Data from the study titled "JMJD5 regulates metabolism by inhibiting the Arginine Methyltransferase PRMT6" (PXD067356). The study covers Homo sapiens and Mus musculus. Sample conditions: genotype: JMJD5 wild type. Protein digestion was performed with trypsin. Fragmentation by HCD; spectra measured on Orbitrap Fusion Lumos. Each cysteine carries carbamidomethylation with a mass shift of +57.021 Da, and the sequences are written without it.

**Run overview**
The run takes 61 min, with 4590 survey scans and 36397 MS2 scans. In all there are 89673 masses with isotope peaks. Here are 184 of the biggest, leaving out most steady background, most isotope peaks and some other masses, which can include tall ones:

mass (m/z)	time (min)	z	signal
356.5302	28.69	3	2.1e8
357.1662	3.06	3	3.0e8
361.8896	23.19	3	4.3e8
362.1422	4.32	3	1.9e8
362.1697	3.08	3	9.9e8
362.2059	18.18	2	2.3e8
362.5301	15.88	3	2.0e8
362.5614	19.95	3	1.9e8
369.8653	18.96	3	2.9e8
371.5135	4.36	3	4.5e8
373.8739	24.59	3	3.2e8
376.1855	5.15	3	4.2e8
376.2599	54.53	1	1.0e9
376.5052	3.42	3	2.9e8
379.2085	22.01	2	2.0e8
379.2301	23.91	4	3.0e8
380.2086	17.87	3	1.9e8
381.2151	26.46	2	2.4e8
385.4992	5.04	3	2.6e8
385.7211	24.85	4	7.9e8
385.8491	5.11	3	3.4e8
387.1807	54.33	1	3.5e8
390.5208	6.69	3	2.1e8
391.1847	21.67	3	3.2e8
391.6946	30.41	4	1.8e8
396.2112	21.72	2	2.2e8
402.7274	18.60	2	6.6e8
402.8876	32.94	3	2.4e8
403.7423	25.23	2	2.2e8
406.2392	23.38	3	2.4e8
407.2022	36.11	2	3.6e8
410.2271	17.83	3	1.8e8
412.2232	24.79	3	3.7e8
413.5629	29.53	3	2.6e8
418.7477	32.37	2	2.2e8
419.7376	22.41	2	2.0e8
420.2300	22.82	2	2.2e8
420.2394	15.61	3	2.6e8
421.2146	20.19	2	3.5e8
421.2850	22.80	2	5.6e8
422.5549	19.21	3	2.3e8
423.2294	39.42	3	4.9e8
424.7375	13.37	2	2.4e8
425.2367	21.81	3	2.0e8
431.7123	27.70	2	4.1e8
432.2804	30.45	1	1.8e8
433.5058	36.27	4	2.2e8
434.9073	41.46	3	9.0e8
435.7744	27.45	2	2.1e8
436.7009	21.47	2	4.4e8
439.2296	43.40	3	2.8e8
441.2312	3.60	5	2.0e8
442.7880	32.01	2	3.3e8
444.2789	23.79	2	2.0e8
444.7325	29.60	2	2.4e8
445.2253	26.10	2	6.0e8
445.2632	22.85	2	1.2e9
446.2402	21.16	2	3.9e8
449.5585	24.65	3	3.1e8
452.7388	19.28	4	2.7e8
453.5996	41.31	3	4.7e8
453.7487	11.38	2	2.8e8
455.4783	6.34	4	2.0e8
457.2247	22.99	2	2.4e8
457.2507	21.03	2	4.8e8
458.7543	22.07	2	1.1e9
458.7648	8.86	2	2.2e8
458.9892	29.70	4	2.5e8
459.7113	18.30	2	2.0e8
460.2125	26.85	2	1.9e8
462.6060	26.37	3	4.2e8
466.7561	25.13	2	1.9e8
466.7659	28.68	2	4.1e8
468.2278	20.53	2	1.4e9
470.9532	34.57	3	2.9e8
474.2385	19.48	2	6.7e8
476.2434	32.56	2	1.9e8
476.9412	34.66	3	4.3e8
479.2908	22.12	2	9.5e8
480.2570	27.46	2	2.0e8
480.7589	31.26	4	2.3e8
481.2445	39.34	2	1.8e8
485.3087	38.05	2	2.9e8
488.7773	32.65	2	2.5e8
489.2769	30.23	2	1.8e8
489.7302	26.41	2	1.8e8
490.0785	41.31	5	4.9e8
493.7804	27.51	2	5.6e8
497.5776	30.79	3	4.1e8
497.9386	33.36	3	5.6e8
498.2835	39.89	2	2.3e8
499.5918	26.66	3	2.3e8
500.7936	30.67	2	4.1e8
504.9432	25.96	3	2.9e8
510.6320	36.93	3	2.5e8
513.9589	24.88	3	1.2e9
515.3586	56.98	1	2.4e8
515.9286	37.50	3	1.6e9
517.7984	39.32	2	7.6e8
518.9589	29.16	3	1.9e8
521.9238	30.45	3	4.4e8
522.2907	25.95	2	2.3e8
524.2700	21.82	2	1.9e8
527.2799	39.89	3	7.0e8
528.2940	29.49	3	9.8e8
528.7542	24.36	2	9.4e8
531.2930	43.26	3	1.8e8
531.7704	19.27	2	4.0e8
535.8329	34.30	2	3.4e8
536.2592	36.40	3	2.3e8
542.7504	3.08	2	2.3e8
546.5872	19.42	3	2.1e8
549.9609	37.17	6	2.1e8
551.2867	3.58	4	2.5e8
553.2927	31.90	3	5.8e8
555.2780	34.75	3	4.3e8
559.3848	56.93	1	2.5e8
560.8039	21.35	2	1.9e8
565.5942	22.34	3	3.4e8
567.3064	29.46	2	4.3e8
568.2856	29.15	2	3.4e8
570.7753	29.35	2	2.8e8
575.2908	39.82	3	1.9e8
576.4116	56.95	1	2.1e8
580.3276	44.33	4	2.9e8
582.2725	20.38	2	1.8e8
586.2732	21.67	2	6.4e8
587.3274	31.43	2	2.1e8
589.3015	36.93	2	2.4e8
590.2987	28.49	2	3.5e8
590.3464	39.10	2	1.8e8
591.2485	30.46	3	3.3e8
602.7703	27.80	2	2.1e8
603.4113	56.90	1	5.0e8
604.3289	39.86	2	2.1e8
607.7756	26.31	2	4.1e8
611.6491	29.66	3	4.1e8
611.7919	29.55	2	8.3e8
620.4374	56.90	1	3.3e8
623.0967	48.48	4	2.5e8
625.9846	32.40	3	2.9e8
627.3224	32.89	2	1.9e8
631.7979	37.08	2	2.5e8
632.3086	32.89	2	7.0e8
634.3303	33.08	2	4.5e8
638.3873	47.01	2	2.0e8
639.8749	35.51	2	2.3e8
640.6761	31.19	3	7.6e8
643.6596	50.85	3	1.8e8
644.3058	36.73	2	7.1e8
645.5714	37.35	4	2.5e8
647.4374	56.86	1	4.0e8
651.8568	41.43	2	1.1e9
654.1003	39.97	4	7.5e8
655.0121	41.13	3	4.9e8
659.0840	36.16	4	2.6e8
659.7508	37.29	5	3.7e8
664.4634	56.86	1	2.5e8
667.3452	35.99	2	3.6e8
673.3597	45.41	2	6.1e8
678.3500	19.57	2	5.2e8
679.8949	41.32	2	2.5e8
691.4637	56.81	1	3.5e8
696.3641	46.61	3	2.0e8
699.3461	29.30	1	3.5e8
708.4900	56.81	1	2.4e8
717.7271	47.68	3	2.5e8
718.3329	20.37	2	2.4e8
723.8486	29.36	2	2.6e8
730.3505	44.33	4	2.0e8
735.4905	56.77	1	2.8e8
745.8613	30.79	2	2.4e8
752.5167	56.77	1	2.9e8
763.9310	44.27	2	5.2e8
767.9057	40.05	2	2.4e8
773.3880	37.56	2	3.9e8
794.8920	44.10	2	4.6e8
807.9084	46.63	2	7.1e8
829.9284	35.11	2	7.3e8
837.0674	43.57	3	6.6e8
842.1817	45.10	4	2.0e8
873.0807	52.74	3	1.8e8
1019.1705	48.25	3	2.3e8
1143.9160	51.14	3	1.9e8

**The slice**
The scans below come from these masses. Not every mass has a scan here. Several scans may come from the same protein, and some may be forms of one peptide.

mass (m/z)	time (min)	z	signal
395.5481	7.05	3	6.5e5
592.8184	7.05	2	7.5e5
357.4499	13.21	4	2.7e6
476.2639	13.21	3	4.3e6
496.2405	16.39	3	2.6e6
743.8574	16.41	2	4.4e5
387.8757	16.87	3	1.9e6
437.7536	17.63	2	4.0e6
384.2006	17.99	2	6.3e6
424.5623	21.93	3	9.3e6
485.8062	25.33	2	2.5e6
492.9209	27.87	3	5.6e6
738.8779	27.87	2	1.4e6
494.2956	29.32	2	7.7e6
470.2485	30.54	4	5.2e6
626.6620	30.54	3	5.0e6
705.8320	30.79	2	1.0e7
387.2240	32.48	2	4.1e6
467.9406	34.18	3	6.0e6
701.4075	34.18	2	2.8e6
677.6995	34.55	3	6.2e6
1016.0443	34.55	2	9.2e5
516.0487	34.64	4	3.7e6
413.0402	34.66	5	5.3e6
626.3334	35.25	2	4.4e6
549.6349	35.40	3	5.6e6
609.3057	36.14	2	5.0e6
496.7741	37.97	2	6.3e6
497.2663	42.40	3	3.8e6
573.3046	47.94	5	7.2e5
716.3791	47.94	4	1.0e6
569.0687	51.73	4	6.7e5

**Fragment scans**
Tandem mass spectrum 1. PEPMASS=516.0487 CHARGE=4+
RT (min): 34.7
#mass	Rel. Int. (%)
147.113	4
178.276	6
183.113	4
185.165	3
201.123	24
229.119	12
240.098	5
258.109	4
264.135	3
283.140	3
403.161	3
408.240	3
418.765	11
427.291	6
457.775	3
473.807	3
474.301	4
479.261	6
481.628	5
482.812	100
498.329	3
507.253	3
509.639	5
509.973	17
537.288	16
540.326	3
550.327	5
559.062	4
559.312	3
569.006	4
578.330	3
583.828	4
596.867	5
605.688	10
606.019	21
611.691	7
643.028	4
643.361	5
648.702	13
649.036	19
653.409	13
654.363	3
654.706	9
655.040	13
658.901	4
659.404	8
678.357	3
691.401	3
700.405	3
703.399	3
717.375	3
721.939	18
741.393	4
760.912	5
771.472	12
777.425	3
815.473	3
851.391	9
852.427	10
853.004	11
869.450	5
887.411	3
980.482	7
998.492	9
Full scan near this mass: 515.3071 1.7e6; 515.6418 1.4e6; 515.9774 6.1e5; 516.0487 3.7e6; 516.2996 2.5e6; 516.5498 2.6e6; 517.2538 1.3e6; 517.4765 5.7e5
Identified fragments: {"y1": 147.113, "y8++": 482.812, "y9++": 540.326, "y10++": 596.867, "y11++": 653.409, "y12++": 721.939, "y12+++": 481.628, "y13++": 771.472, "y14++": 853.004, "y14+++": 569.006, "y15+++": 611.691, "y16+++": 654.706, "b2": 229.119, "b7": 869.450, "y8-NH3++": 474.301, "b7-NH3": 852.427, "a2": 201.123, "internal EQ-H2O": 240.098, "internal EQ": 258.109, "internal HLLD": 479.261, "y16+++ isotope": 655.040}
Top hit: VEQYVHLLDIRAARIHK, probability 99%
Source protein: Protein fantom (RPGRIP1L, Q68CZ1)

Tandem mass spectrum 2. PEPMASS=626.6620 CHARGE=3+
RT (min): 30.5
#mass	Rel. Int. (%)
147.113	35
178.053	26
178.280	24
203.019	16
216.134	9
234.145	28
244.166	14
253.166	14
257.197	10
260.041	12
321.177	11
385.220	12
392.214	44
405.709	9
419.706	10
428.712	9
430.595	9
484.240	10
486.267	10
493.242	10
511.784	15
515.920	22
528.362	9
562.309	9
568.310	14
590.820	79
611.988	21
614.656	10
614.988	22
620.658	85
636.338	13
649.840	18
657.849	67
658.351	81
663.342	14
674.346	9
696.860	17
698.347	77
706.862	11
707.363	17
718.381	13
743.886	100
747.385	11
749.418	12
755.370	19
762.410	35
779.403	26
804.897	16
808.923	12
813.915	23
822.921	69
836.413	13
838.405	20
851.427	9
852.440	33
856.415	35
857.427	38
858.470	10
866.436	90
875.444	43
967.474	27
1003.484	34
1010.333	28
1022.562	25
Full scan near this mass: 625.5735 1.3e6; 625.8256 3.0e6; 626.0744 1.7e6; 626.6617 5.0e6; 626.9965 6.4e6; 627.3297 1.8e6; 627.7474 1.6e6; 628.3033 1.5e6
Identified fragments: {"y1": 147.113, "y2": 234.145, "y3": 321.177, "y4": 392.214, "y6": 663.342, "y7": 762.410, "y9": 1022.562, "y9++": 511.784, "y10++": 562.309, "y11++": 590.820, "y13++": 696.860, "y14++": 747.385, "y15++": 804.897, "b3": 385.220, "b4": 486.267, "b6": 698.347, "b7": 755.370, "b8": 856.415, "b8++": 428.712, "b9": 1003.484, "b13++": 743.886, "b14++": 779.403, "b15++": 822.921, "b16++": 866.436, "y2-H2O": 216.134, "y8-NH3": 858.470, "b2-NH3": 253.166, "b8-H2O": 838.405, "b8-H2O++": 419.706, "b9-H2O++": 493.242, "b15-H2O++": 813.915, "b16-H2O++": 857.427, "precursor-H2O+++": 620.658}
Top hit: LRDTPDGTFLVRDASSK, probability 99%
Source protein: Phosphatidylinositol 3-kinase regulatory subunit beta (PIK3R2, O00459)

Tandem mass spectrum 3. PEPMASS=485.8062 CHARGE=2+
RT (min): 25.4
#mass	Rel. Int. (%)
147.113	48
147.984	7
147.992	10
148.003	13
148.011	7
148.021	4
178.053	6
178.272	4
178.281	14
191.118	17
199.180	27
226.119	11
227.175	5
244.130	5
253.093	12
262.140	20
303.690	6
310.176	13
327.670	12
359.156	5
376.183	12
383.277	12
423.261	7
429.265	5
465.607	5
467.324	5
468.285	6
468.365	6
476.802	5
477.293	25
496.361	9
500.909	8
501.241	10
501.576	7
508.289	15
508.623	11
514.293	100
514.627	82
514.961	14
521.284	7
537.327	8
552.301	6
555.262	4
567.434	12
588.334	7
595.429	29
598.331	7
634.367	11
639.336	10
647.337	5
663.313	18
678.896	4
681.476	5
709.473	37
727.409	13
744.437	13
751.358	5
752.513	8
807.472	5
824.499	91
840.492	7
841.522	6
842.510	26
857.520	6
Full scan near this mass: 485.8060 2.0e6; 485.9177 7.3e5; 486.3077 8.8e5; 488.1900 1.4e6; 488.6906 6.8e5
Identified fragments: {"y1": 147.113, "y2": 262.140, "y3": 376.183, "y5": 588.334, "y6": 744.437, "y7": 857.520, "y7++": 429.265, "b2": 227.175, "b3": 383.277, "b4": 496.361, "b5": 595.429, "b6": 709.473, "b7": 824.499, "y2-H2O": 244.130, "y3-NH3": 359.156, "y6-NH3": 727.409, "y7-NH3": 840.492, "b7-NH3": 807.472, "a2": 199.180, "a4": 468.365, "a5": 567.434, "a6": 681.476, "precursor-H2O++": 476.802, "precursor-NH3++": 477.293}
Top hit: LIRLVNDK, probability 99%
Source protein: Protein fantom (RPGRIP1L, Q68CZ1)

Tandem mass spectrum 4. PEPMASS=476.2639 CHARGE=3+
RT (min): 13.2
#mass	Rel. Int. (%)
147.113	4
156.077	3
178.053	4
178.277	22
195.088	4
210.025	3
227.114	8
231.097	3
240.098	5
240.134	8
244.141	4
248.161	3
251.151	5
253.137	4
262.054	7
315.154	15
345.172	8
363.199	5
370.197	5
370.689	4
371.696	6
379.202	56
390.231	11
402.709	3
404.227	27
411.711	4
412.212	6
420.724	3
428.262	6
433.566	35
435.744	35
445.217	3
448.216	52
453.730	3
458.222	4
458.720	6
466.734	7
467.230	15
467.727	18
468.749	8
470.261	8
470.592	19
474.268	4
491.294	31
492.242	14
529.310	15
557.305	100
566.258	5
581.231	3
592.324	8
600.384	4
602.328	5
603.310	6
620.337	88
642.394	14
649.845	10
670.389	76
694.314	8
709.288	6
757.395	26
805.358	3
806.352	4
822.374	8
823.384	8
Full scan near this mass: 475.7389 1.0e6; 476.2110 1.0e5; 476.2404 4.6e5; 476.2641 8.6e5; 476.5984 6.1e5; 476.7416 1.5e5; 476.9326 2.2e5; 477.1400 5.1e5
Identified fragments: {"y1": 147.113, "y2": 248.161, "y4": 491.294, "y5": 620.337, "y6": 757.395, "y6++": 379.202, "y7++": 435.744, "y10++": 592.324, "b2": 244.141, "b4": 428.262, "b5": 557.305, "b6": 670.389, "b7++": 404.227, "b8++": 468.749, "y4-NH3": 474.268, "y5-H2O": 602.328, "y5-NH3": 603.310, "y6-H2O++": 370.197, "y6-NH3++": 370.689, "b2-NH3": 227.114, "a5": 529.310, "a6": 642.394, "precursor-H2O+++": 470.261, "precursor-NH3+++": 470.592, "internal IH": 251.151}
Top hit: SRIAEIHESRTK, probability 99%
Source protein: Phosphatidylinositol 3-kinase regulatory subunit beta (PIK3R2, O00459)

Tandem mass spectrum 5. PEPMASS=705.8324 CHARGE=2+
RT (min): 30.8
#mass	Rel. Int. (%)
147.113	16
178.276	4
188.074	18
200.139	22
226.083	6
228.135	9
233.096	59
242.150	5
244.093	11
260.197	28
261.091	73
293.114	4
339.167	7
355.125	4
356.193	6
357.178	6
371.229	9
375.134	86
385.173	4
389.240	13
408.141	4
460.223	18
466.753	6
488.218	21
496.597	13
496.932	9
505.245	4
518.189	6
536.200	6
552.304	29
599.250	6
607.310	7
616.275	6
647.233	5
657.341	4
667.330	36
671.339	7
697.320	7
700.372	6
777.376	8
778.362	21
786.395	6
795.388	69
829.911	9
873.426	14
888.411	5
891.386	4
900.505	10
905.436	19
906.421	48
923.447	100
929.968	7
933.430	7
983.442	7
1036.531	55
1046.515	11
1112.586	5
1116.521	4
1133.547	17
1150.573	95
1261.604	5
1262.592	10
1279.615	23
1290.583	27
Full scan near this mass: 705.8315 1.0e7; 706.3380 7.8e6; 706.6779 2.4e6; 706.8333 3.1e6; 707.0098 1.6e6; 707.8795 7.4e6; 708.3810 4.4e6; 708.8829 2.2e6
Identified fragments: {"y1": 147.113, "y2": 260.197, "y3": 389.240, "y4": 552.304, "y5": 667.330, "y6": 795.388, "y7": 923.447, "y8": 1036.531, "y9": 1150.573, "y10": 1279.615, "b2": 261.091, "b3": 375.134, "b4": 488.218, "b5": 616.275, "y3-H2O": 371.229, "y6-H2O": 777.376, "y6-NH3": 778.362, "y7-H2O": 905.436, "y7-NH3": 906.421, "y9-NH3": 1133.547, "y10-H2O": 1261.604, "y10-NH3": 1262.592, "b5-NH3": 599.250, "a2": 233.096, "a4": 460.223, "precursor-NH3++": 697.320, "internal NL-CO": 200.139, "internal EN-H2O": 226.083, "internal NL": 228.135, "internal LQ": 242.150, "internal EN": 244.093, "internal YE": 293.114, "internal ENL-H2O": 339.167, "internal NLQ": 356.193, "internal ENL": 357.178, "internal DYE": 408.141, "internal QDYE": 536.200}
Top hit: MENLQQDYELK, probability 99%
Source protein: Protein fantom (RPGRIP1L, Q68CZ1)

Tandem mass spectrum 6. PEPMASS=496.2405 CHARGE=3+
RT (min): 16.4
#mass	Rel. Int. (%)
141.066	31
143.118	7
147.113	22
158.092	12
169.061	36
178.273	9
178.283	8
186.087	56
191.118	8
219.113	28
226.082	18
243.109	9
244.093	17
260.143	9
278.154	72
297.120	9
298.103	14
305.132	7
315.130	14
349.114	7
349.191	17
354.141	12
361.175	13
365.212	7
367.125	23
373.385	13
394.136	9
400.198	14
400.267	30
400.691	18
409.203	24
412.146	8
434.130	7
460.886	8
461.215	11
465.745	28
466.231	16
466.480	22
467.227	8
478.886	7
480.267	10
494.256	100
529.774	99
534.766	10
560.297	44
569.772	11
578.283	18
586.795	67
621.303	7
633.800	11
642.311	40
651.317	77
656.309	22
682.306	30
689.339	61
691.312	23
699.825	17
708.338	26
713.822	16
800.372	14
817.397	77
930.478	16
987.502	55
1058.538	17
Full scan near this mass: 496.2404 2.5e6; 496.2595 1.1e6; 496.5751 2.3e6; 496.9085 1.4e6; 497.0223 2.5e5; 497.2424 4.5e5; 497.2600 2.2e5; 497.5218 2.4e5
Identified fragments: {"y1": 147.113, "y3": 400.267, "y4": 560.297, "y5": 689.339, "y6": 817.397, "y6++": 409.203, "y7": 930.478, "y7++": 465.745, "y8": 987.502, "y8++": 494.256, "y9": 1058.538, "y9++": 529.774, "y10++": 586.795, "y11++": 651.317, "y12++": 708.338, "b2": 186.087, "b3": 315.130, "y6-NH3": 800.372, "y6-H2O++": 400.198, "y6-NH3++": 400.691, "y10-NH3++": 578.283, "y11-H2O++": 642.311, "y12-NH3++": 699.825, "b2-NH3": 169.061, "b3-H2O": 297.120, "b3-NH3": 298.103, "b4-NH3": 412.146, "a2": 158.092, "internal NE-H2O": 226.082, "internal NAG": 243.109, "internal NE": 244.093}
Top hit: ANENAGLQECPRK, probability 99%
Source protein: Protein fantom (RPGRIP1L, Q68CZ1)

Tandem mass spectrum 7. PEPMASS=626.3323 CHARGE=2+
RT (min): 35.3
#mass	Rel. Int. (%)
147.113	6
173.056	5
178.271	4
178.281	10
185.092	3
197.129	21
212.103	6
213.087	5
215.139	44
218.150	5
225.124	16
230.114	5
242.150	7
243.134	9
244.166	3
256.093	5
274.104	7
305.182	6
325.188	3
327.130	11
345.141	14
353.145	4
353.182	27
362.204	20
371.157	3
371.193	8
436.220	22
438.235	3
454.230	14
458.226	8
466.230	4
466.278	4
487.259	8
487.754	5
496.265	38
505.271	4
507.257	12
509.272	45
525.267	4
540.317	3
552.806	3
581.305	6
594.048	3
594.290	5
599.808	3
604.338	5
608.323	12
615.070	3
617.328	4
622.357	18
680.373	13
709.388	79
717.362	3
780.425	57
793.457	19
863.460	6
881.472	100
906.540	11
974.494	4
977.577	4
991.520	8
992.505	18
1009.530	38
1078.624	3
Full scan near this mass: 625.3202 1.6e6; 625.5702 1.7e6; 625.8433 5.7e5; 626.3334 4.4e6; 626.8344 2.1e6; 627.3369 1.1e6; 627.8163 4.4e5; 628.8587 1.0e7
Identified fragments: {"y1": 147.113, "y2": 218.150, "y3": 305.182, "y4": 362.204, "y5": 509.272, "y6": 622.357, "y7": 709.388, "y8": 780.425, "y9": 881.472, "y10": 1009.530, "y10++": 505.271, "b2": 243.134, "b3": 371.193, "y9-H2O": 863.460, "y10-H2O": 991.520, "y10-NH3": 992.505, "y10-H2O++": 496.265, "y11-H2O++": 552.806, "b2-H2O": 225.124, "b3-H2O": 353.182, "b4-H2O": 454.230, "b5-H2O": 525.267, "a2": 215.139, "precursor-H2O++": 617.328, "internal QT-H2O": 212.103, "internal QT": 230.114, "internal LQ": 242.150}
Top hit: ELQTASIFGSAK, probability 99%
Source protein: Twinkle mtDNA helicase (TWNK, Q96RR1)

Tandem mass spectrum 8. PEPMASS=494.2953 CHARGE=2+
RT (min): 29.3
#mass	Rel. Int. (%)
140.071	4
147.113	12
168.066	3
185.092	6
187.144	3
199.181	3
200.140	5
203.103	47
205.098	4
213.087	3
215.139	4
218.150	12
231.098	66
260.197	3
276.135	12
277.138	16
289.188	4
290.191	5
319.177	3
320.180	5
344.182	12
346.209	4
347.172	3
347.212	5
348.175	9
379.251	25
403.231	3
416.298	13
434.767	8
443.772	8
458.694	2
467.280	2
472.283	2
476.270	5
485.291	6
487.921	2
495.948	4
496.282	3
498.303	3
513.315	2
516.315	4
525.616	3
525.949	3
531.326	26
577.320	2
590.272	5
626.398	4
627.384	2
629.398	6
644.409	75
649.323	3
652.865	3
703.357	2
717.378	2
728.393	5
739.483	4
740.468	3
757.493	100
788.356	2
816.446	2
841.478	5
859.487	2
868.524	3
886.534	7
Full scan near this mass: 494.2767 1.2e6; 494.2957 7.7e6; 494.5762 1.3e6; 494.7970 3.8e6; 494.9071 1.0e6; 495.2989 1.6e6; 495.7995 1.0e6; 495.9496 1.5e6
Identified fragments: {"y1": 147.113, "y2": 260.197, "y3": 416.298, "y4": 531.326, "y5": 644.409, "y6": 757.493, "y6++": 379.251, "y7": 886.534, "y7++": 443.772, "b2": 231.098, "b3": 344.182, "b6": 728.393, "b7": 841.478, "y4-H2O": 513.315, "y5-H2O": 626.398, "y5-NH3": 627.384, "y6-H2O": 739.483, "y6-NH3": 740.468, "y7-H2O": 868.524, "y7-H2O++": 434.767, "b2-H2O": 213.087, "a2": 203.103, "precursor-H2O++": 485.291, "internal ILDR": 498.303}
Top hit: TEILDRLK, probability 99%
Source protein: Protein fantom (RPGRIP1L, Q68CZ1)

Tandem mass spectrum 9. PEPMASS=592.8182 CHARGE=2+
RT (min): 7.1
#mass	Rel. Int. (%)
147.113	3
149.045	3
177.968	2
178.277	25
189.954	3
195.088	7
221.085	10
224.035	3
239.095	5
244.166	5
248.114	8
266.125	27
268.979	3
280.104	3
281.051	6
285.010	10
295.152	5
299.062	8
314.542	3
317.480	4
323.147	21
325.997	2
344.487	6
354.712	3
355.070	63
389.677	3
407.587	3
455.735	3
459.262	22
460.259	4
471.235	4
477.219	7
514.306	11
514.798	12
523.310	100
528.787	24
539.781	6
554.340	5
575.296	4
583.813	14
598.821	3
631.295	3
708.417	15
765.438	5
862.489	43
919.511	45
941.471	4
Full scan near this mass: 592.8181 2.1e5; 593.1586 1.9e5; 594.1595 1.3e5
Identified fragments: {"y1": 147.113, "y2": 244.166, "y5": 554.340, "y7": 708.417, "y7++": 354.712, "y8": 765.438, "y9": 862.489, "y10": 919.511, "y10++": 460.259, "y11++": 528.787, "b3": 266.125, "b4": 323.147, "b6": 477.219, "b8": 631.295, "b11": 941.471, "b11++": 471.235, "b3-H2O": 248.114, "a4": 295.152, "precursor-H2O++": 583.813, "internal GH": 195.088}
Top hit: AGHGPGPGPGRPK, probability 99%
Source protein: Transcriptional adapter 3 (TADA3, O75528)

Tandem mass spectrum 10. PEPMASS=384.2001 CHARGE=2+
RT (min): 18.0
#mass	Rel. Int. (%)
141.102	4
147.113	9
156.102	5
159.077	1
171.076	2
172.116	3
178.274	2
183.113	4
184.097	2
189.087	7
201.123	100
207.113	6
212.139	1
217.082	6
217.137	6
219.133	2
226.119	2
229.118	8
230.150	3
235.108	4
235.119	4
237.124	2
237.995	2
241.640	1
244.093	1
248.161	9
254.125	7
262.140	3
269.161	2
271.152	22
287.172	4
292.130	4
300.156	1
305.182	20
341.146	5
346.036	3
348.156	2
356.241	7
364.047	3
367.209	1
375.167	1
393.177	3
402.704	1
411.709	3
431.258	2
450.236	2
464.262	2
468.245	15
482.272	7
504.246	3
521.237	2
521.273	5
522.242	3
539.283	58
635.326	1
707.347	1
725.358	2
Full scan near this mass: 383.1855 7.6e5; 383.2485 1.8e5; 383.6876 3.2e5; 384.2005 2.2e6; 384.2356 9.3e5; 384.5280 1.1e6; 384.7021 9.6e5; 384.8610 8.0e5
Identified fragments: {"y1": 147.113, "y2": 248.161, "y3": 305.182, "y4": 468.245, "y5": 539.283, "b2": 229.118, "b3": 300.156, "y2-H2O": 230.150, "y3-H2O": 287.172, "y4-H2O": 450.236, "y5-H2O": 521.273, "a2": 201.123, "internal GT": 159.077, "internal AY-CO": 207.113, "internal AY": 235.108, "internal AYG": 292.130, "internal AYGT": 393.177}
Top hit: DIAYGTK, probability 99%
Source protein: Protein fantom (RPGRIP1L, Q68CZ1) (or a close relative)

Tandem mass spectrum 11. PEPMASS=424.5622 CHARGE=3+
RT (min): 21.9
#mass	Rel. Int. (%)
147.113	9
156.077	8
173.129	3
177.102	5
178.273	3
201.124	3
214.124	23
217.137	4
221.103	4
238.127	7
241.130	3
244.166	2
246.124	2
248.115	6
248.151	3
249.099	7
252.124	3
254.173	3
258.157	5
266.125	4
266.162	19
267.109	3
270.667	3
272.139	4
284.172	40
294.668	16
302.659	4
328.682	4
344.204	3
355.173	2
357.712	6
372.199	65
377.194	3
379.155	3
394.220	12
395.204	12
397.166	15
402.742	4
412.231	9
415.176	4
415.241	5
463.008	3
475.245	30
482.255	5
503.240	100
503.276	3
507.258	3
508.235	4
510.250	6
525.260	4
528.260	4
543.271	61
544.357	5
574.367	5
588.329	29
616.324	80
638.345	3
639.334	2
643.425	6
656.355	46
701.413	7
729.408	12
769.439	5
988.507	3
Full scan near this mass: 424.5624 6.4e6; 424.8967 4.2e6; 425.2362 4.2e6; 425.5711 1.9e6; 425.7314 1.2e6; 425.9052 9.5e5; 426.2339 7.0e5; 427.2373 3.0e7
Identified fragments: {"y1": 147.113, "y2": 284.172, "y3": 412.231, "y4": 543.271, "y4++": 272.139, "y5": 656.355, "y5++": 328.682, "y6": 769.439, "b2": 258.157, "b3": 372.199, "b4": 503.240, "b4++": 252.124, "b5": 616.324, "b6": 729.408, "b8": 988.507, "y2-H2O": 266.162, "y3-H2O": 394.220, "y3-NH3": 395.204, "y4-H2O": 525.260, "y5-NH3": 639.334, "b2-NH3": 241.130, "b3-NH3": 355.173, "a3": 344.204, "a4": 475.245, "a5": 588.329, "a6": 701.413, "internal QH": 266.125, "internal MQH": 397.166, "internal IMQH": 510.250}
Top hit: TRNMLIMQHK, probability 99%
Source protein: Protein fantom (RPGRIP1L, Q68CZ1)

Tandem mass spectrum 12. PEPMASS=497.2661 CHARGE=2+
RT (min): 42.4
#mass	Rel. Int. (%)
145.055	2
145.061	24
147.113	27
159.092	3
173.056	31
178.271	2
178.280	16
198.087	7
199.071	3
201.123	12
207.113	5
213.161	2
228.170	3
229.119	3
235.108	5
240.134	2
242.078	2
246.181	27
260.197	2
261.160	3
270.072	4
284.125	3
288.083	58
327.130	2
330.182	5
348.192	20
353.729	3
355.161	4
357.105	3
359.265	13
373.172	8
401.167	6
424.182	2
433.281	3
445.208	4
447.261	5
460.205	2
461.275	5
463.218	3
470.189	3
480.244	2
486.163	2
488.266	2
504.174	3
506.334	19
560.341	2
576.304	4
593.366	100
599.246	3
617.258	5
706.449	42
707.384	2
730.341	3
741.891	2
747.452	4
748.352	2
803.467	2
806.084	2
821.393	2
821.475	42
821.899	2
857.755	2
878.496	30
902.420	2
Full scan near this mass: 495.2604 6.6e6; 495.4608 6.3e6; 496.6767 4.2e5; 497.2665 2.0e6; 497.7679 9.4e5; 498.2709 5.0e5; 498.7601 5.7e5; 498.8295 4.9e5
Identified fragments: {"y1": 147.113, "y2": 246.181, "y3": 359.265, "y4": 506.334, "y5": 593.366, "y6": 706.449, "y6++": 353.729, "y7": 821.475, "y8": 878.496, "b2": 173.056, "b3": 288.083, "b4": 401.167, "b7": 748.352, "y2-H2O": 228.170, "y7-H2O": 803.467, "b3-H2O": 270.072, "b5-H2O": 470.189, "b6-H2O": 617.258, "b7-H2O": 730.341, "a2": 145.061, "a4": 373.172, "precursor-H2O++": 488.266, "internal LS": 201.123, "internal SF-CO": 207.113, "internal LV": 213.161, "internal DL": 229.119, "internal SF": 235.108, "internal FL": 261.160, "internal LSF-H2O": 330.182, "internal LSF": 348.192, "internal SFLV": 447.261, "internal LSFL": 461.275, "internal DLSF": 463.218}
Top hit: N[Deamidated]GDLSFLVK, probability 99%
Source protein: Protein fantom (RPGRIP1L, Q68CZ1)

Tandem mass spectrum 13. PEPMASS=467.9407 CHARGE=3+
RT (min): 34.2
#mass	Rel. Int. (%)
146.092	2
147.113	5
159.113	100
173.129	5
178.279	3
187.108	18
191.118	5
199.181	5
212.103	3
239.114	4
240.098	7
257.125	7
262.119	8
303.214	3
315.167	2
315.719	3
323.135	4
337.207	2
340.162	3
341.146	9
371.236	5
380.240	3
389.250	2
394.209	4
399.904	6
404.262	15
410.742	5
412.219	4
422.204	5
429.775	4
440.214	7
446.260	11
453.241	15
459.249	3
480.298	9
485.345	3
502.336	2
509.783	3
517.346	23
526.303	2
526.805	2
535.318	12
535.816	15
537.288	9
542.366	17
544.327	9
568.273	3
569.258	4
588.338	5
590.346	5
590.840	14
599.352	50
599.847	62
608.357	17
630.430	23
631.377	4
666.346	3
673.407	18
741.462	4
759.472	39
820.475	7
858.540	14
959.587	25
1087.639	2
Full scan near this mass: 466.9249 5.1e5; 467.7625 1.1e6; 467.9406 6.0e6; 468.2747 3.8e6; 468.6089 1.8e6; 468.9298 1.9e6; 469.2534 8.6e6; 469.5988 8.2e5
Identified fragments: {"y1": 147.113, "y2": 303.214, "y3": 404.262, "y4": 517.346, "y5": 630.430, "y5++": 315.719, "y6": 759.472, "y6++": 380.240, "y7": 858.540, "y7++": 429.775, "y8": 959.587, "y8++": 480.298, "y9": 1087.639, "y9++": 544.327, "y10++": 608.357, "b2": 187.108, "b3": 315.167, "y6-H2O": 741.462, "y6-H2O++": 371.236, "y9-H2O++": 535.318, "y9-NH3++": 535.816, "y10-H2O++": 599.352, "y10-NH3++": 599.847, "a2": 159.113, "internal QQ": 257.125}
Top hit: SVQQTVELLTRK, probability 99%
Source protein: Mediator of RNA polymerase II transcription subunit 20 (MED20, Q9H944)

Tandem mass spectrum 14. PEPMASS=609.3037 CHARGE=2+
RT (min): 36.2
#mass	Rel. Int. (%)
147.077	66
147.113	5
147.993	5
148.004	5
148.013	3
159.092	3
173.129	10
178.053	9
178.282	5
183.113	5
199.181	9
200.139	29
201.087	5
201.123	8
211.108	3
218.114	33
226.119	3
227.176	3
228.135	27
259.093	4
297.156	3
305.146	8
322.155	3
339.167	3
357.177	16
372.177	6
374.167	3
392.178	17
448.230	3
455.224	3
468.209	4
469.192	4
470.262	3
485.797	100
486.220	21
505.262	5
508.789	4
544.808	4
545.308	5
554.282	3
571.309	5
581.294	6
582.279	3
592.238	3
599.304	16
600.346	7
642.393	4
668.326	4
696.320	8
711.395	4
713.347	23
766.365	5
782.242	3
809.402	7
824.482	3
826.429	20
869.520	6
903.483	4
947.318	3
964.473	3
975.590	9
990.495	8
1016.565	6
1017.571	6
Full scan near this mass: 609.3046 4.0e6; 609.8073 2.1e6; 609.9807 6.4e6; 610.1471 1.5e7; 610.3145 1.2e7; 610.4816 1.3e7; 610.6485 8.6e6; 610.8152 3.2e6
Identified fragments: {"y1": 147.077, "y2": 218.114, "y3": 305.146, "y4": 392.178, "y5": 505.262, "b2": 228.135, "b3": 357.177, "b4": 486.220, "b5": 599.304, "b6": 713.347, "b7": 826.429, "y2-NH3": 201.087, "y4-H2O": 374.167, "b2-NH3": 211.108, "b3-H2O": 339.167, "b4-H2O": 468.209, "b4-NH3": 469.192, "b5-H2O": 581.294, "b5-NH3": 582.279, "b6-NH3": 696.320, "b7-NH3": 809.402, "a2": 200.139, "a5": 571.309, "internal IS-CO": 173.129, "internal IS-H2O": 183.113, "internal IS": 201.123, "internal EE": 259.093, "internal LEE": 372.177, "internal ELNI": 470.262}
Top hit: NLEELNISSAQ, probability 99%
Source protein: Small ribosomal subunit protein uS17m (MRPS17, Q9Y2R5)

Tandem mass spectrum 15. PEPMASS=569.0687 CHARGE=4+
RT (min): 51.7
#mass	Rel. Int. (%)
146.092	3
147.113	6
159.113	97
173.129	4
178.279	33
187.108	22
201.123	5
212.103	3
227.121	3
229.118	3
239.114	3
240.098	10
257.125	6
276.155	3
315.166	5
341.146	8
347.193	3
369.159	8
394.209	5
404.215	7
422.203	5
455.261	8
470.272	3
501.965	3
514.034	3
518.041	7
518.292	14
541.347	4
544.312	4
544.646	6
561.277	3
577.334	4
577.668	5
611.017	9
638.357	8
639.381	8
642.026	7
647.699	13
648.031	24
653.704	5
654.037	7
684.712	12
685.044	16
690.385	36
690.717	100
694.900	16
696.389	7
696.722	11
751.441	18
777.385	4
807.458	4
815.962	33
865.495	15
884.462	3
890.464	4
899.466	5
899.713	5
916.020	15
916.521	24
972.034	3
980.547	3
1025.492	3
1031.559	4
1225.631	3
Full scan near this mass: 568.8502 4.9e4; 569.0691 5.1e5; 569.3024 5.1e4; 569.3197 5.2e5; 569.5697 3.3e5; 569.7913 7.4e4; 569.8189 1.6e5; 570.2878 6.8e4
Against scan 13, this peptide measures about 871.45 Da heavier. Recurring here: scan 13's b2, b3 and y1. Shifted by that mass, divided by the ion's charge: that scan's y5++ to 751.441 (y13++ here), y6++ to 815.962 (y14++ here), y7++ to 865.495 (y15++ here), y8++ to 916.020 (y16++ here).
Identified fragments: {"y1": 147.113, "y2": 276.155, "y3": 347.193, "y4": 404.215, "y7": 777.385, "y8": 890.464, "y11++": 638.357, "y12++": 694.900, "y13++": 751.441, "y14++": 815.962, "y14+++": 544.312, "y15++": 865.495, "y15+++": 577.334, "y16++": 916.020, "y16+++": 611.017, "y17+++": 653.704, "y18+++": 696.389, "b2": 187.108, "b3": 315.166, "y14-NH3++": 807.458, "b9-H2O": 980.547, "a2": 159.113, "internal TV-CO": 173.129, "internal TV": 201.123, "internal VE": 229.118, "internal QQ": 257.125, "y14+++ isotope": 544.646, "y15+++ isotope": 577.668, "y17+++ isotope": 654.037, "y18+++ isotope": 696.722, "y16++ isotope": 916.521}
Top hit: SVQQTVELLTRKLEMLGAEK, probability 99%
Source protein: Mediator of RNA polymerase II transcription subunit 20 (MED20, Q9H944)

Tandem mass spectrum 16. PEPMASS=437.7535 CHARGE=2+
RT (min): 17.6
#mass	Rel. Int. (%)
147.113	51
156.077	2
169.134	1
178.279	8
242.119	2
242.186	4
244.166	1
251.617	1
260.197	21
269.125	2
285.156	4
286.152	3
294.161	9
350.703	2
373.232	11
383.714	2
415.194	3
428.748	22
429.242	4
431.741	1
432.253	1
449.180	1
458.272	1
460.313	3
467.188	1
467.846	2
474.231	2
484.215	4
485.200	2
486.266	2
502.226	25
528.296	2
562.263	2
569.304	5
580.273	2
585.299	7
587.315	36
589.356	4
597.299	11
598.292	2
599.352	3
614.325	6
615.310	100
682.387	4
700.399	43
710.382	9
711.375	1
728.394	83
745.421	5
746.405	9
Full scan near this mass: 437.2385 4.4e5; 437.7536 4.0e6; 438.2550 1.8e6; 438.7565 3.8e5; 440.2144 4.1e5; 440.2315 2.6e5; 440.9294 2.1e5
Identified fragments: {"y1": 147.113, "y2": 260.197, "y4": 460.313, "y5": 589.356, "y6++": 373.232, "b2": 286.152, "b3": 415.194, "b4": 502.226, "b4++": 251.617, "b5": 615.310, "b6": 728.394, "y2-H2O": 242.186, "b2-NH3": 269.125, "b4-H2O": 484.215, "b4-NH3": 485.200, "b5-H2O": 597.299, "b6-H2O": 710.382, "a4": 474.231, "a5": 587.315, "a6": 700.399, "precursor-H2O++": 428.748, "precursor-NH3++": 429.242, "internal RESI": 486.266}
Top hit: ERESILK, probability 99%
Source protein: Transcriptional adapter 3 (TADA3, O75528)

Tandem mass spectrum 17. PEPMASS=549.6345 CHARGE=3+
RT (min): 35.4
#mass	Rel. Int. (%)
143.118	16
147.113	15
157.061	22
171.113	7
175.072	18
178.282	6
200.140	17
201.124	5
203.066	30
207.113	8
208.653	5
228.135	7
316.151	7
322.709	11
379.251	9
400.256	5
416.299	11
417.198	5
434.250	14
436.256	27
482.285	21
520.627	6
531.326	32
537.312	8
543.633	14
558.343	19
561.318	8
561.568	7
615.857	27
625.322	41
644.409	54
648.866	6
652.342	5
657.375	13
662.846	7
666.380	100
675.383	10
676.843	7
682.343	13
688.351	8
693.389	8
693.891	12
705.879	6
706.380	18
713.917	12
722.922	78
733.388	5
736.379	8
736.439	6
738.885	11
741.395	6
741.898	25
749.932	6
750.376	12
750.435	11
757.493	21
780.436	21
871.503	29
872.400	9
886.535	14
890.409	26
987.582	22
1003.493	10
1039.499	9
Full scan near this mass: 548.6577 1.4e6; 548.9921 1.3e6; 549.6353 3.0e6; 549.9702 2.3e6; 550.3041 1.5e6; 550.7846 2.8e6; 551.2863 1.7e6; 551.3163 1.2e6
Relative to scan 8, this peptide measures about 659.31 Da heavier. The peaks in common include that scan's y1, y3, y4, y5, y6, y6++ and y7. Moved by the same mass: that scan's b2 to 890.409 (b8 here), b3 to 1003.493 (b9 here).
Identified fragments: {"y1": 147.113, "y3": 416.299, "y3++": 208.653, "y4": 531.326, "y5": 644.409, "y5++": 322.709, "y6": 757.493, "y6++": 379.251, "y7": 886.535, "y8": 987.582, "y9++": 558.343, "y10++": 615.857, "y11++": 666.380, "y12++": 722.922, "y12+++": 482.285, "y13++": 780.436, "y13+++": 520.627, "b2": 203.066, "b3": 316.151, "b4": 417.198, "b8": 890.409, "b9": 1003.493, "y3-NH3++": 200.140, "y11-H2O++": 657.375, "y12-H2O++": 713.917, "b8-H2O": 872.400, "b13-H2O++": 741.898, "a2": 175.072, "precursor-H2O+++": 543.633}
Top hit: SDLTDKTEILDRLK, probability 99%
Source protein: Protein fantom (RPGRIP1L, Q68CZ1)

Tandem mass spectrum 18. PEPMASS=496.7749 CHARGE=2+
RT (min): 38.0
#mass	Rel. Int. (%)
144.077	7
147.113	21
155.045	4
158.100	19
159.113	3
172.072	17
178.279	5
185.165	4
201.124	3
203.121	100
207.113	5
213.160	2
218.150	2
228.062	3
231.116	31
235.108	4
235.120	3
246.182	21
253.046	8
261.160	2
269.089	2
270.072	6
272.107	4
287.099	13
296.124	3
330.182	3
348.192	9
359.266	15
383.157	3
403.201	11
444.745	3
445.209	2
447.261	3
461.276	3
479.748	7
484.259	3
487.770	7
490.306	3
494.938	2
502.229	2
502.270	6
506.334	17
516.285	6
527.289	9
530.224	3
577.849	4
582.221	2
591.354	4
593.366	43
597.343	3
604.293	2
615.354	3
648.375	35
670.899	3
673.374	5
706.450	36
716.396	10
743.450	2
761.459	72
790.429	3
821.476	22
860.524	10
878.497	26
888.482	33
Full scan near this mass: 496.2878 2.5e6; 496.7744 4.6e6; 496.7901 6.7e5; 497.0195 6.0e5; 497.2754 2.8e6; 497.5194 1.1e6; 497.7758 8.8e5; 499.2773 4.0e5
Relative to scan 12, the neutral mass is about 0.98 Da lighter. The peaks in common include that scan's y1, y2, y3, y4, y5, y6, y7 and y8. Shifted by that mass: scan 12's b2 to 172.072, b3 to 287.099.
Identified fragments: {"y1": 147.113, "y2": 246.182, "y3": 359.266, "y4": 506.334, "y5": 593.366, "y6": 706.450, "y7": 821.476, "y8": 878.497, "b2": 172.072, "b3": 287.099, "b2-NH3": 155.045, "b3-H2O": 269.089, "b3-NH3": 270.072, "b4-NH3": 383.157, "a2": 144.077, "precursor-H2O++": 487.770, "internal LSF-H2O": 330.182, "internal LSF": 348.192, "internal SFLV": 447.261, "internal LSFL": 461.276}
Top hit: NGDLSFLVK, probability 99%
Source protein: Protein fantom (RPGRIP1L, Q68CZ1)
Probable second peptide in the scan: MVIGTMLVK [z=2] - b2 231.116, y4 490.306, b5 502.270, y5 591.354, y6 648.375, y7 761.459, y8 860.524

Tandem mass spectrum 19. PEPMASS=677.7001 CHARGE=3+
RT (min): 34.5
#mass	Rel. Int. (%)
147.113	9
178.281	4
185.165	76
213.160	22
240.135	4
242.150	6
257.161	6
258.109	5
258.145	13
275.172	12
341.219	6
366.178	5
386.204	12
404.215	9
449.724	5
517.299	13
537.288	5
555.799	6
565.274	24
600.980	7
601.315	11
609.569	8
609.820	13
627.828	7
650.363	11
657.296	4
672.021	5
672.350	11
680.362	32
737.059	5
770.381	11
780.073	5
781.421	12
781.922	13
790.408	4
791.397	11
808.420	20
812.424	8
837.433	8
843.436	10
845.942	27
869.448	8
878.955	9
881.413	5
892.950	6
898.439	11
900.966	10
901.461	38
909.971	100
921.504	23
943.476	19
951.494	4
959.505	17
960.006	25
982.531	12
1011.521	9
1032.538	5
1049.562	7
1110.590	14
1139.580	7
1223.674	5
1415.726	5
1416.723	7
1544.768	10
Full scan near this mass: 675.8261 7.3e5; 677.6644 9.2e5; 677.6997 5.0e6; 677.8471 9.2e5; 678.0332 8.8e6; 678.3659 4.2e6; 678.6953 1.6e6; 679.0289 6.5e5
Identified fragments: {"y1": 147.113, "y2": 275.172, "y3": 404.215, "y4": 517.299, "y5": 680.362, "y6": 808.420, "y7": 921.504, "y8": 1049.562, "y12++": 781.421, "y13++": 845.942, "y14++": 909.971, "y15++": 959.505, "b2": 213.160, "b3": 341.219, "b7": 869.448, "b8": 982.531, "b9": 1110.590, "b9++": 555.799, "b10": 1223.674, "y2-H2O": 257.161, "y2-NH3": 258.145, "y3-H2O": 386.204, "y6-H2O": 790.408, "y6-NH3": 791.397, "y8-NH3": 1032.538, "y13-NH3++": 837.433, "y14-H2O++": 900.966, "y14-NH3++": 901.461, "a2": 185.165, "precursor-NH3+++": 672.021, "internal LQ": 242.150, "internal QE": 258.109, "precursor-NH3+++ isotope": 672.350, "y12++ isotope": 781.922, "y15++ isotope": 960.006}
Top hit: LVQENRELQLQYLEQK, probability 99%
Source protein: Protein fantom (RPGRIP1L, Q68CZ1)

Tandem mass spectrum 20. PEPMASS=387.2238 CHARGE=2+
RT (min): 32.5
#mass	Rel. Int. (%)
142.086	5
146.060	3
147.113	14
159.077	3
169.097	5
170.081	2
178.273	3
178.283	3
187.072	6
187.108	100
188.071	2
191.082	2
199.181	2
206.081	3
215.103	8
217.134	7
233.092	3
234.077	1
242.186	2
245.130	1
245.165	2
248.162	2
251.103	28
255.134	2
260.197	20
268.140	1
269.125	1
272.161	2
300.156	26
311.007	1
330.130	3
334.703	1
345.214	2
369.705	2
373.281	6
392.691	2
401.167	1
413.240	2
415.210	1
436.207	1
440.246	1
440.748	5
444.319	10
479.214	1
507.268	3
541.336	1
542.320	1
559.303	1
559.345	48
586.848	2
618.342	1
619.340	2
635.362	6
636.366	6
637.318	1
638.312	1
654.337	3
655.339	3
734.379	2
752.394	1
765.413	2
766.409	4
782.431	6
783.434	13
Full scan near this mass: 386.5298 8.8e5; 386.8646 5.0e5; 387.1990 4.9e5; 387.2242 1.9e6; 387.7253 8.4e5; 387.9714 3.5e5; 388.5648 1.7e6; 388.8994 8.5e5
Identified fragments: {"y1": 147.113, "y2": 260.197, "y3": 373.281, "y4": 444.319, "y5": 559.345, "b2": 215.103, "b3": 330.130, "b4": 401.167, "y2-H2O": 242.186, "y5-H2O": 541.336, "y5-NH3": 542.320, "a2": 187.108, "internal DA-CO": 159.077, "internal DA": 187.072, "internal DAL": 300.156, "internal DALL": 413.240}
Top hit: DVDALLK, probability 99%
Source protein: Transcriptional adapter 3 (TADA3, O75528)

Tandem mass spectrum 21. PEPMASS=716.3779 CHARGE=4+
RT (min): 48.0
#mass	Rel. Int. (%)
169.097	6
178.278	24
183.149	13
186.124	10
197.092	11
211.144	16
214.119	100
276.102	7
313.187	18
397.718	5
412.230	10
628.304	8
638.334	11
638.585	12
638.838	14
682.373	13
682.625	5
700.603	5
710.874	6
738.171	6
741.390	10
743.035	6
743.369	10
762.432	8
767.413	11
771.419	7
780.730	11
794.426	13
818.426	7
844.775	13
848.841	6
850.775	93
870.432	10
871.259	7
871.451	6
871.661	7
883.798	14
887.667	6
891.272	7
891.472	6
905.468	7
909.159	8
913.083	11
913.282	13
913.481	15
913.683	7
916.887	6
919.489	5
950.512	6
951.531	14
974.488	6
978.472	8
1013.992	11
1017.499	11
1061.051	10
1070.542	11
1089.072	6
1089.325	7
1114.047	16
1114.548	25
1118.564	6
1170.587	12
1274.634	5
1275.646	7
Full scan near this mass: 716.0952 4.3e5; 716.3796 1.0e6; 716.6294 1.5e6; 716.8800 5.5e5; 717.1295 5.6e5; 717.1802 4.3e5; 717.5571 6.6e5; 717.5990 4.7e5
Identified fragments: {"y3": 412.230, "y5": 628.304, "y6": 741.390, "y7": 870.432, "y8": 1017.499, "y11": 1274.634, "y16++": 978.472, "y17++": 1013.992, "y18++": 1070.542, "y19++": 1114.047, "y19+++": 743.035, "y20++": 1170.587, "y20+++": 780.730, "y21+++": 818.426, "y22+++": 850.775, "y22++++": 638.334, "y23+++": 883.798, "b2": 214.119, "b3": 313.187, "b2-NH3": 197.092, "a2": 186.124, "internal PL-CO": 183.149, "internal PL": 211.144, "y22++++ isotope": 638.585, "y22++++ 2nd isotope": 638.838, "y19+++ isotope": 743.369, "y19++ isotope": 1114.548, "y11 isotope": 1275.646}
Top hit: VNVPLISLAHDRCISGIFELTDHQK, probability 99%
Source protein: Protein fantom (RPGRIP1L, Q68CZ1)
Probable second peptide in the scan: RLLLCDFAEQPPPPPLWIRPPGVAHAGQLLGVPEQHRK [z=6] - b6 771.419, y6 794.426, y8 950.512, b9 1118.564

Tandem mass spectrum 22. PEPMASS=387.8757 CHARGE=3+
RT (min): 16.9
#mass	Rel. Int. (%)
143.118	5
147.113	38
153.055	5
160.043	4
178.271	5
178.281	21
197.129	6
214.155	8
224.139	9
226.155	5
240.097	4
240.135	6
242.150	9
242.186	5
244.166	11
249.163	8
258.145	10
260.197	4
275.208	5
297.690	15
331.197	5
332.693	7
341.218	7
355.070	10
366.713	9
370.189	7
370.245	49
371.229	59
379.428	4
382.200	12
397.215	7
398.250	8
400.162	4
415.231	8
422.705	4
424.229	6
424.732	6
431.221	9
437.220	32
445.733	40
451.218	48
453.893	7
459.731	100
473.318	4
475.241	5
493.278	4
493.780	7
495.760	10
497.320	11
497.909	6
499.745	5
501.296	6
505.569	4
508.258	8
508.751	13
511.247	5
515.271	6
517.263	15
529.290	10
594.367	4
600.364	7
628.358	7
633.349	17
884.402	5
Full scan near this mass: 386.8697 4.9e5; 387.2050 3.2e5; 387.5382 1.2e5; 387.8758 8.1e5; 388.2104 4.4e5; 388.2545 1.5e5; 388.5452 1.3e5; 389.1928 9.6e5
Identified fragments: {"y1": 147.113, "y2": 244.166, "y5": 415.231, "y7+++": 224.139, "b7++": 431.221, "b8++": 459.731, "b9++": 508.258, "y2-H2O": 226.155, "b7-NH3++": 422.705, "b8-NH3++": 451.218, "b9-NH3++": 499.745, "precursor-NH3+++": 382.200}
Top hit: [Carbamyl]-RYERVGGGPK, probability 30%; else other, probability 70%
Source protein: Protein fantom (RPGRIP1L, Q68CZ1), if the peptide is right

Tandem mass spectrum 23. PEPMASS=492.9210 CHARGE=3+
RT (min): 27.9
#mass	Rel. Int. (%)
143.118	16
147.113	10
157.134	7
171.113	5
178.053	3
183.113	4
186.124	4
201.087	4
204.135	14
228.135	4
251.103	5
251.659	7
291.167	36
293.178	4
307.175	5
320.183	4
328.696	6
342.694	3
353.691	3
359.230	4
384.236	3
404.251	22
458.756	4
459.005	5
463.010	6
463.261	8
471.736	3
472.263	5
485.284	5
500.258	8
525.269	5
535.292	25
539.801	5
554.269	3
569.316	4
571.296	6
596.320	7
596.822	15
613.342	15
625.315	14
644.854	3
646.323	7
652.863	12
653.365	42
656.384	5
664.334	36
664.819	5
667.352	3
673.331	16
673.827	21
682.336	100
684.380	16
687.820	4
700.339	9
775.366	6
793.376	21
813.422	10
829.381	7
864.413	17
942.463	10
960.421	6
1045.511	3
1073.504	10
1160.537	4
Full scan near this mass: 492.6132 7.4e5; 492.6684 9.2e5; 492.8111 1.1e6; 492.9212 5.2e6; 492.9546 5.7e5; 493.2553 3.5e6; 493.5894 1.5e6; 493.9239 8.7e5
Identified fragments: {"y1": 147.113, "y2": 204.135, "y3": 291.167, "y4": 404.251, "y5": 535.292, "y6": 664.334, "y7": 793.376, "y8": 864.413, "y11++": 625.315, "y12++": 682.336, "b2": 228.135, "b3": 384.236, "b4": 485.284, "b5": 613.342, "b5++": 307.175, "b6": 684.380, "b6++": 342.694, "b7": 813.422, "b8": 942.463, "b8++": 471.736, "b9": 1073.504, "y2-H2O": 186.124, "y6-H2O": 646.323, "y7-H2O": 775.366, "y12-H2O++": 673.331, "y12-NH3++": 673.827, "b5-NH3": 596.320, "b6-NH3": 667.352, "a6": 656.384, "a9": 1045.511, "internal AE": 201.087, "internal NRTQ": 500.258}
Top hit: INRTQAEEMLSGK, probability 99%
Source protein: Phosphatidylinositol 3-kinase regulatory subunit beta (PIK3R2, O00459)

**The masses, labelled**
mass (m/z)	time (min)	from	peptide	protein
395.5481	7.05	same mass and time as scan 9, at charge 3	AGHGPGPGPGRPK	TADA3
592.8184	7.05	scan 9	AGHGPGPGPGRPK	TADA3
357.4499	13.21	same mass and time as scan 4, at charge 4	SRIAEIHESRTK	PIK3R2
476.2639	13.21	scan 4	SRIAEIHESRTK	PIK3R2
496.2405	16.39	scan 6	ANENAGLQECPRK	RPGRIP1L
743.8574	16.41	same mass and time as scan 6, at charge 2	ANENAGLQECPRK	RPGRIP1L
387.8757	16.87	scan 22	[Carbamyl]-RYERVGGGPK (only a guess)	RPGRIP1L, if the peptide is right
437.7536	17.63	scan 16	ERESILK	TADA3
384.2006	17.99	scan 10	DIAYGTK	RPGRIP1L (or a close relative)
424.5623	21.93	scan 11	TRNMLIMQHK	RPGRIP1L
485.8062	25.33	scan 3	LIRLVNDK	RPGRIP1L
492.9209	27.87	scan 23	INRTQAEEMLSGK	PIK3R2
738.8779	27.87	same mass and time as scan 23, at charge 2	INRTQAEEMLSGK	PIK3R2
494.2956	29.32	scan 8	TEILDRLK	RPGRIP1L
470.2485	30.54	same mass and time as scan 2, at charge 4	LRDTPDGTFLVRDASSK	PIK3R2
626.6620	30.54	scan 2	LRDTPDGTFLVRDASSK	PIK3R2
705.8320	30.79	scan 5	MENLQQDYELK	RPGRIP1L
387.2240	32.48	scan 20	DVDALLK	TADA3
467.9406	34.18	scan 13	SVQQTVELLTRK	MED20
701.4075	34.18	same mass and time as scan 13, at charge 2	SVQQTVELLTRK	MED20
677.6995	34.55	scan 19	LVQENRELQLQYLEQK	RPGRIP1L
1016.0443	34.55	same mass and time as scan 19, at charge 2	LVQENRELQLQYLEQK	RPGRIP1L
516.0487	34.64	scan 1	VEQYVHLLDIRAARIHK	RPGRIP1L
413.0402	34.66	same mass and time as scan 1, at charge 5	VEQYVHLLDIRAARIHK	RPGRIP1L
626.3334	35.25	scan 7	ELQTASIFGSAK	TWNK
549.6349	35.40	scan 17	SDLTDKTEILDRLK	RPGRIP1L
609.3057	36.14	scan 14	NLEELNISSAQ	MRPS17
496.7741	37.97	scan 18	NGDLSFLVK	RPGRIP1L
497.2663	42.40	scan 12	N[Deamidated]GDLSFLVK	RPGRIP1L
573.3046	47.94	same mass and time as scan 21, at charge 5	VNVPLISLAHDRCISGIFELTDHQK	RPGRIP1L
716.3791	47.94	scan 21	VNVPLISLAHDRCISGIFELTDHQK	RPGRIP1L
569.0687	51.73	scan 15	SVQQTVELLTRKLEMLGAEK	MED20

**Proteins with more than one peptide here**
- Scans 1, 3, 5, 6, 8, 10, 11, 12, 17, 18, 19 and 21: 11 peptides of Protein fantom (RPGRIP1L, Q68CZ1). These scans cover residues 82-89, 164-176, 398-411, 420-435, 474-482, 512-521, 537-564, 571-577 and 880-904 of its 1315 residues. 1 of the peptides could also come from a close relative. Scan 22 may belong here too.
- Scans 2, 4 and 23: 3 peptides of Phosphatidylinositol 3-kinase regulatory subunit beta (PIK3R2, O00459). These scans cover residues 344-360, 530-541 and 627-639 of its 728 residues.
- Scans 9, 16 and 20: 3 peptides of Transcriptional adapter 3 (TADA3, O75528). These scans cover residues 110-122, 236-242 and 422-428 of its 432 residues.
- Scans 13 and 15: 2 peptides of Mediator of RNA polymerase II transcription subunit 20 (MED20, Q9H944). These scans cover residues 16-35 of its 212 residues.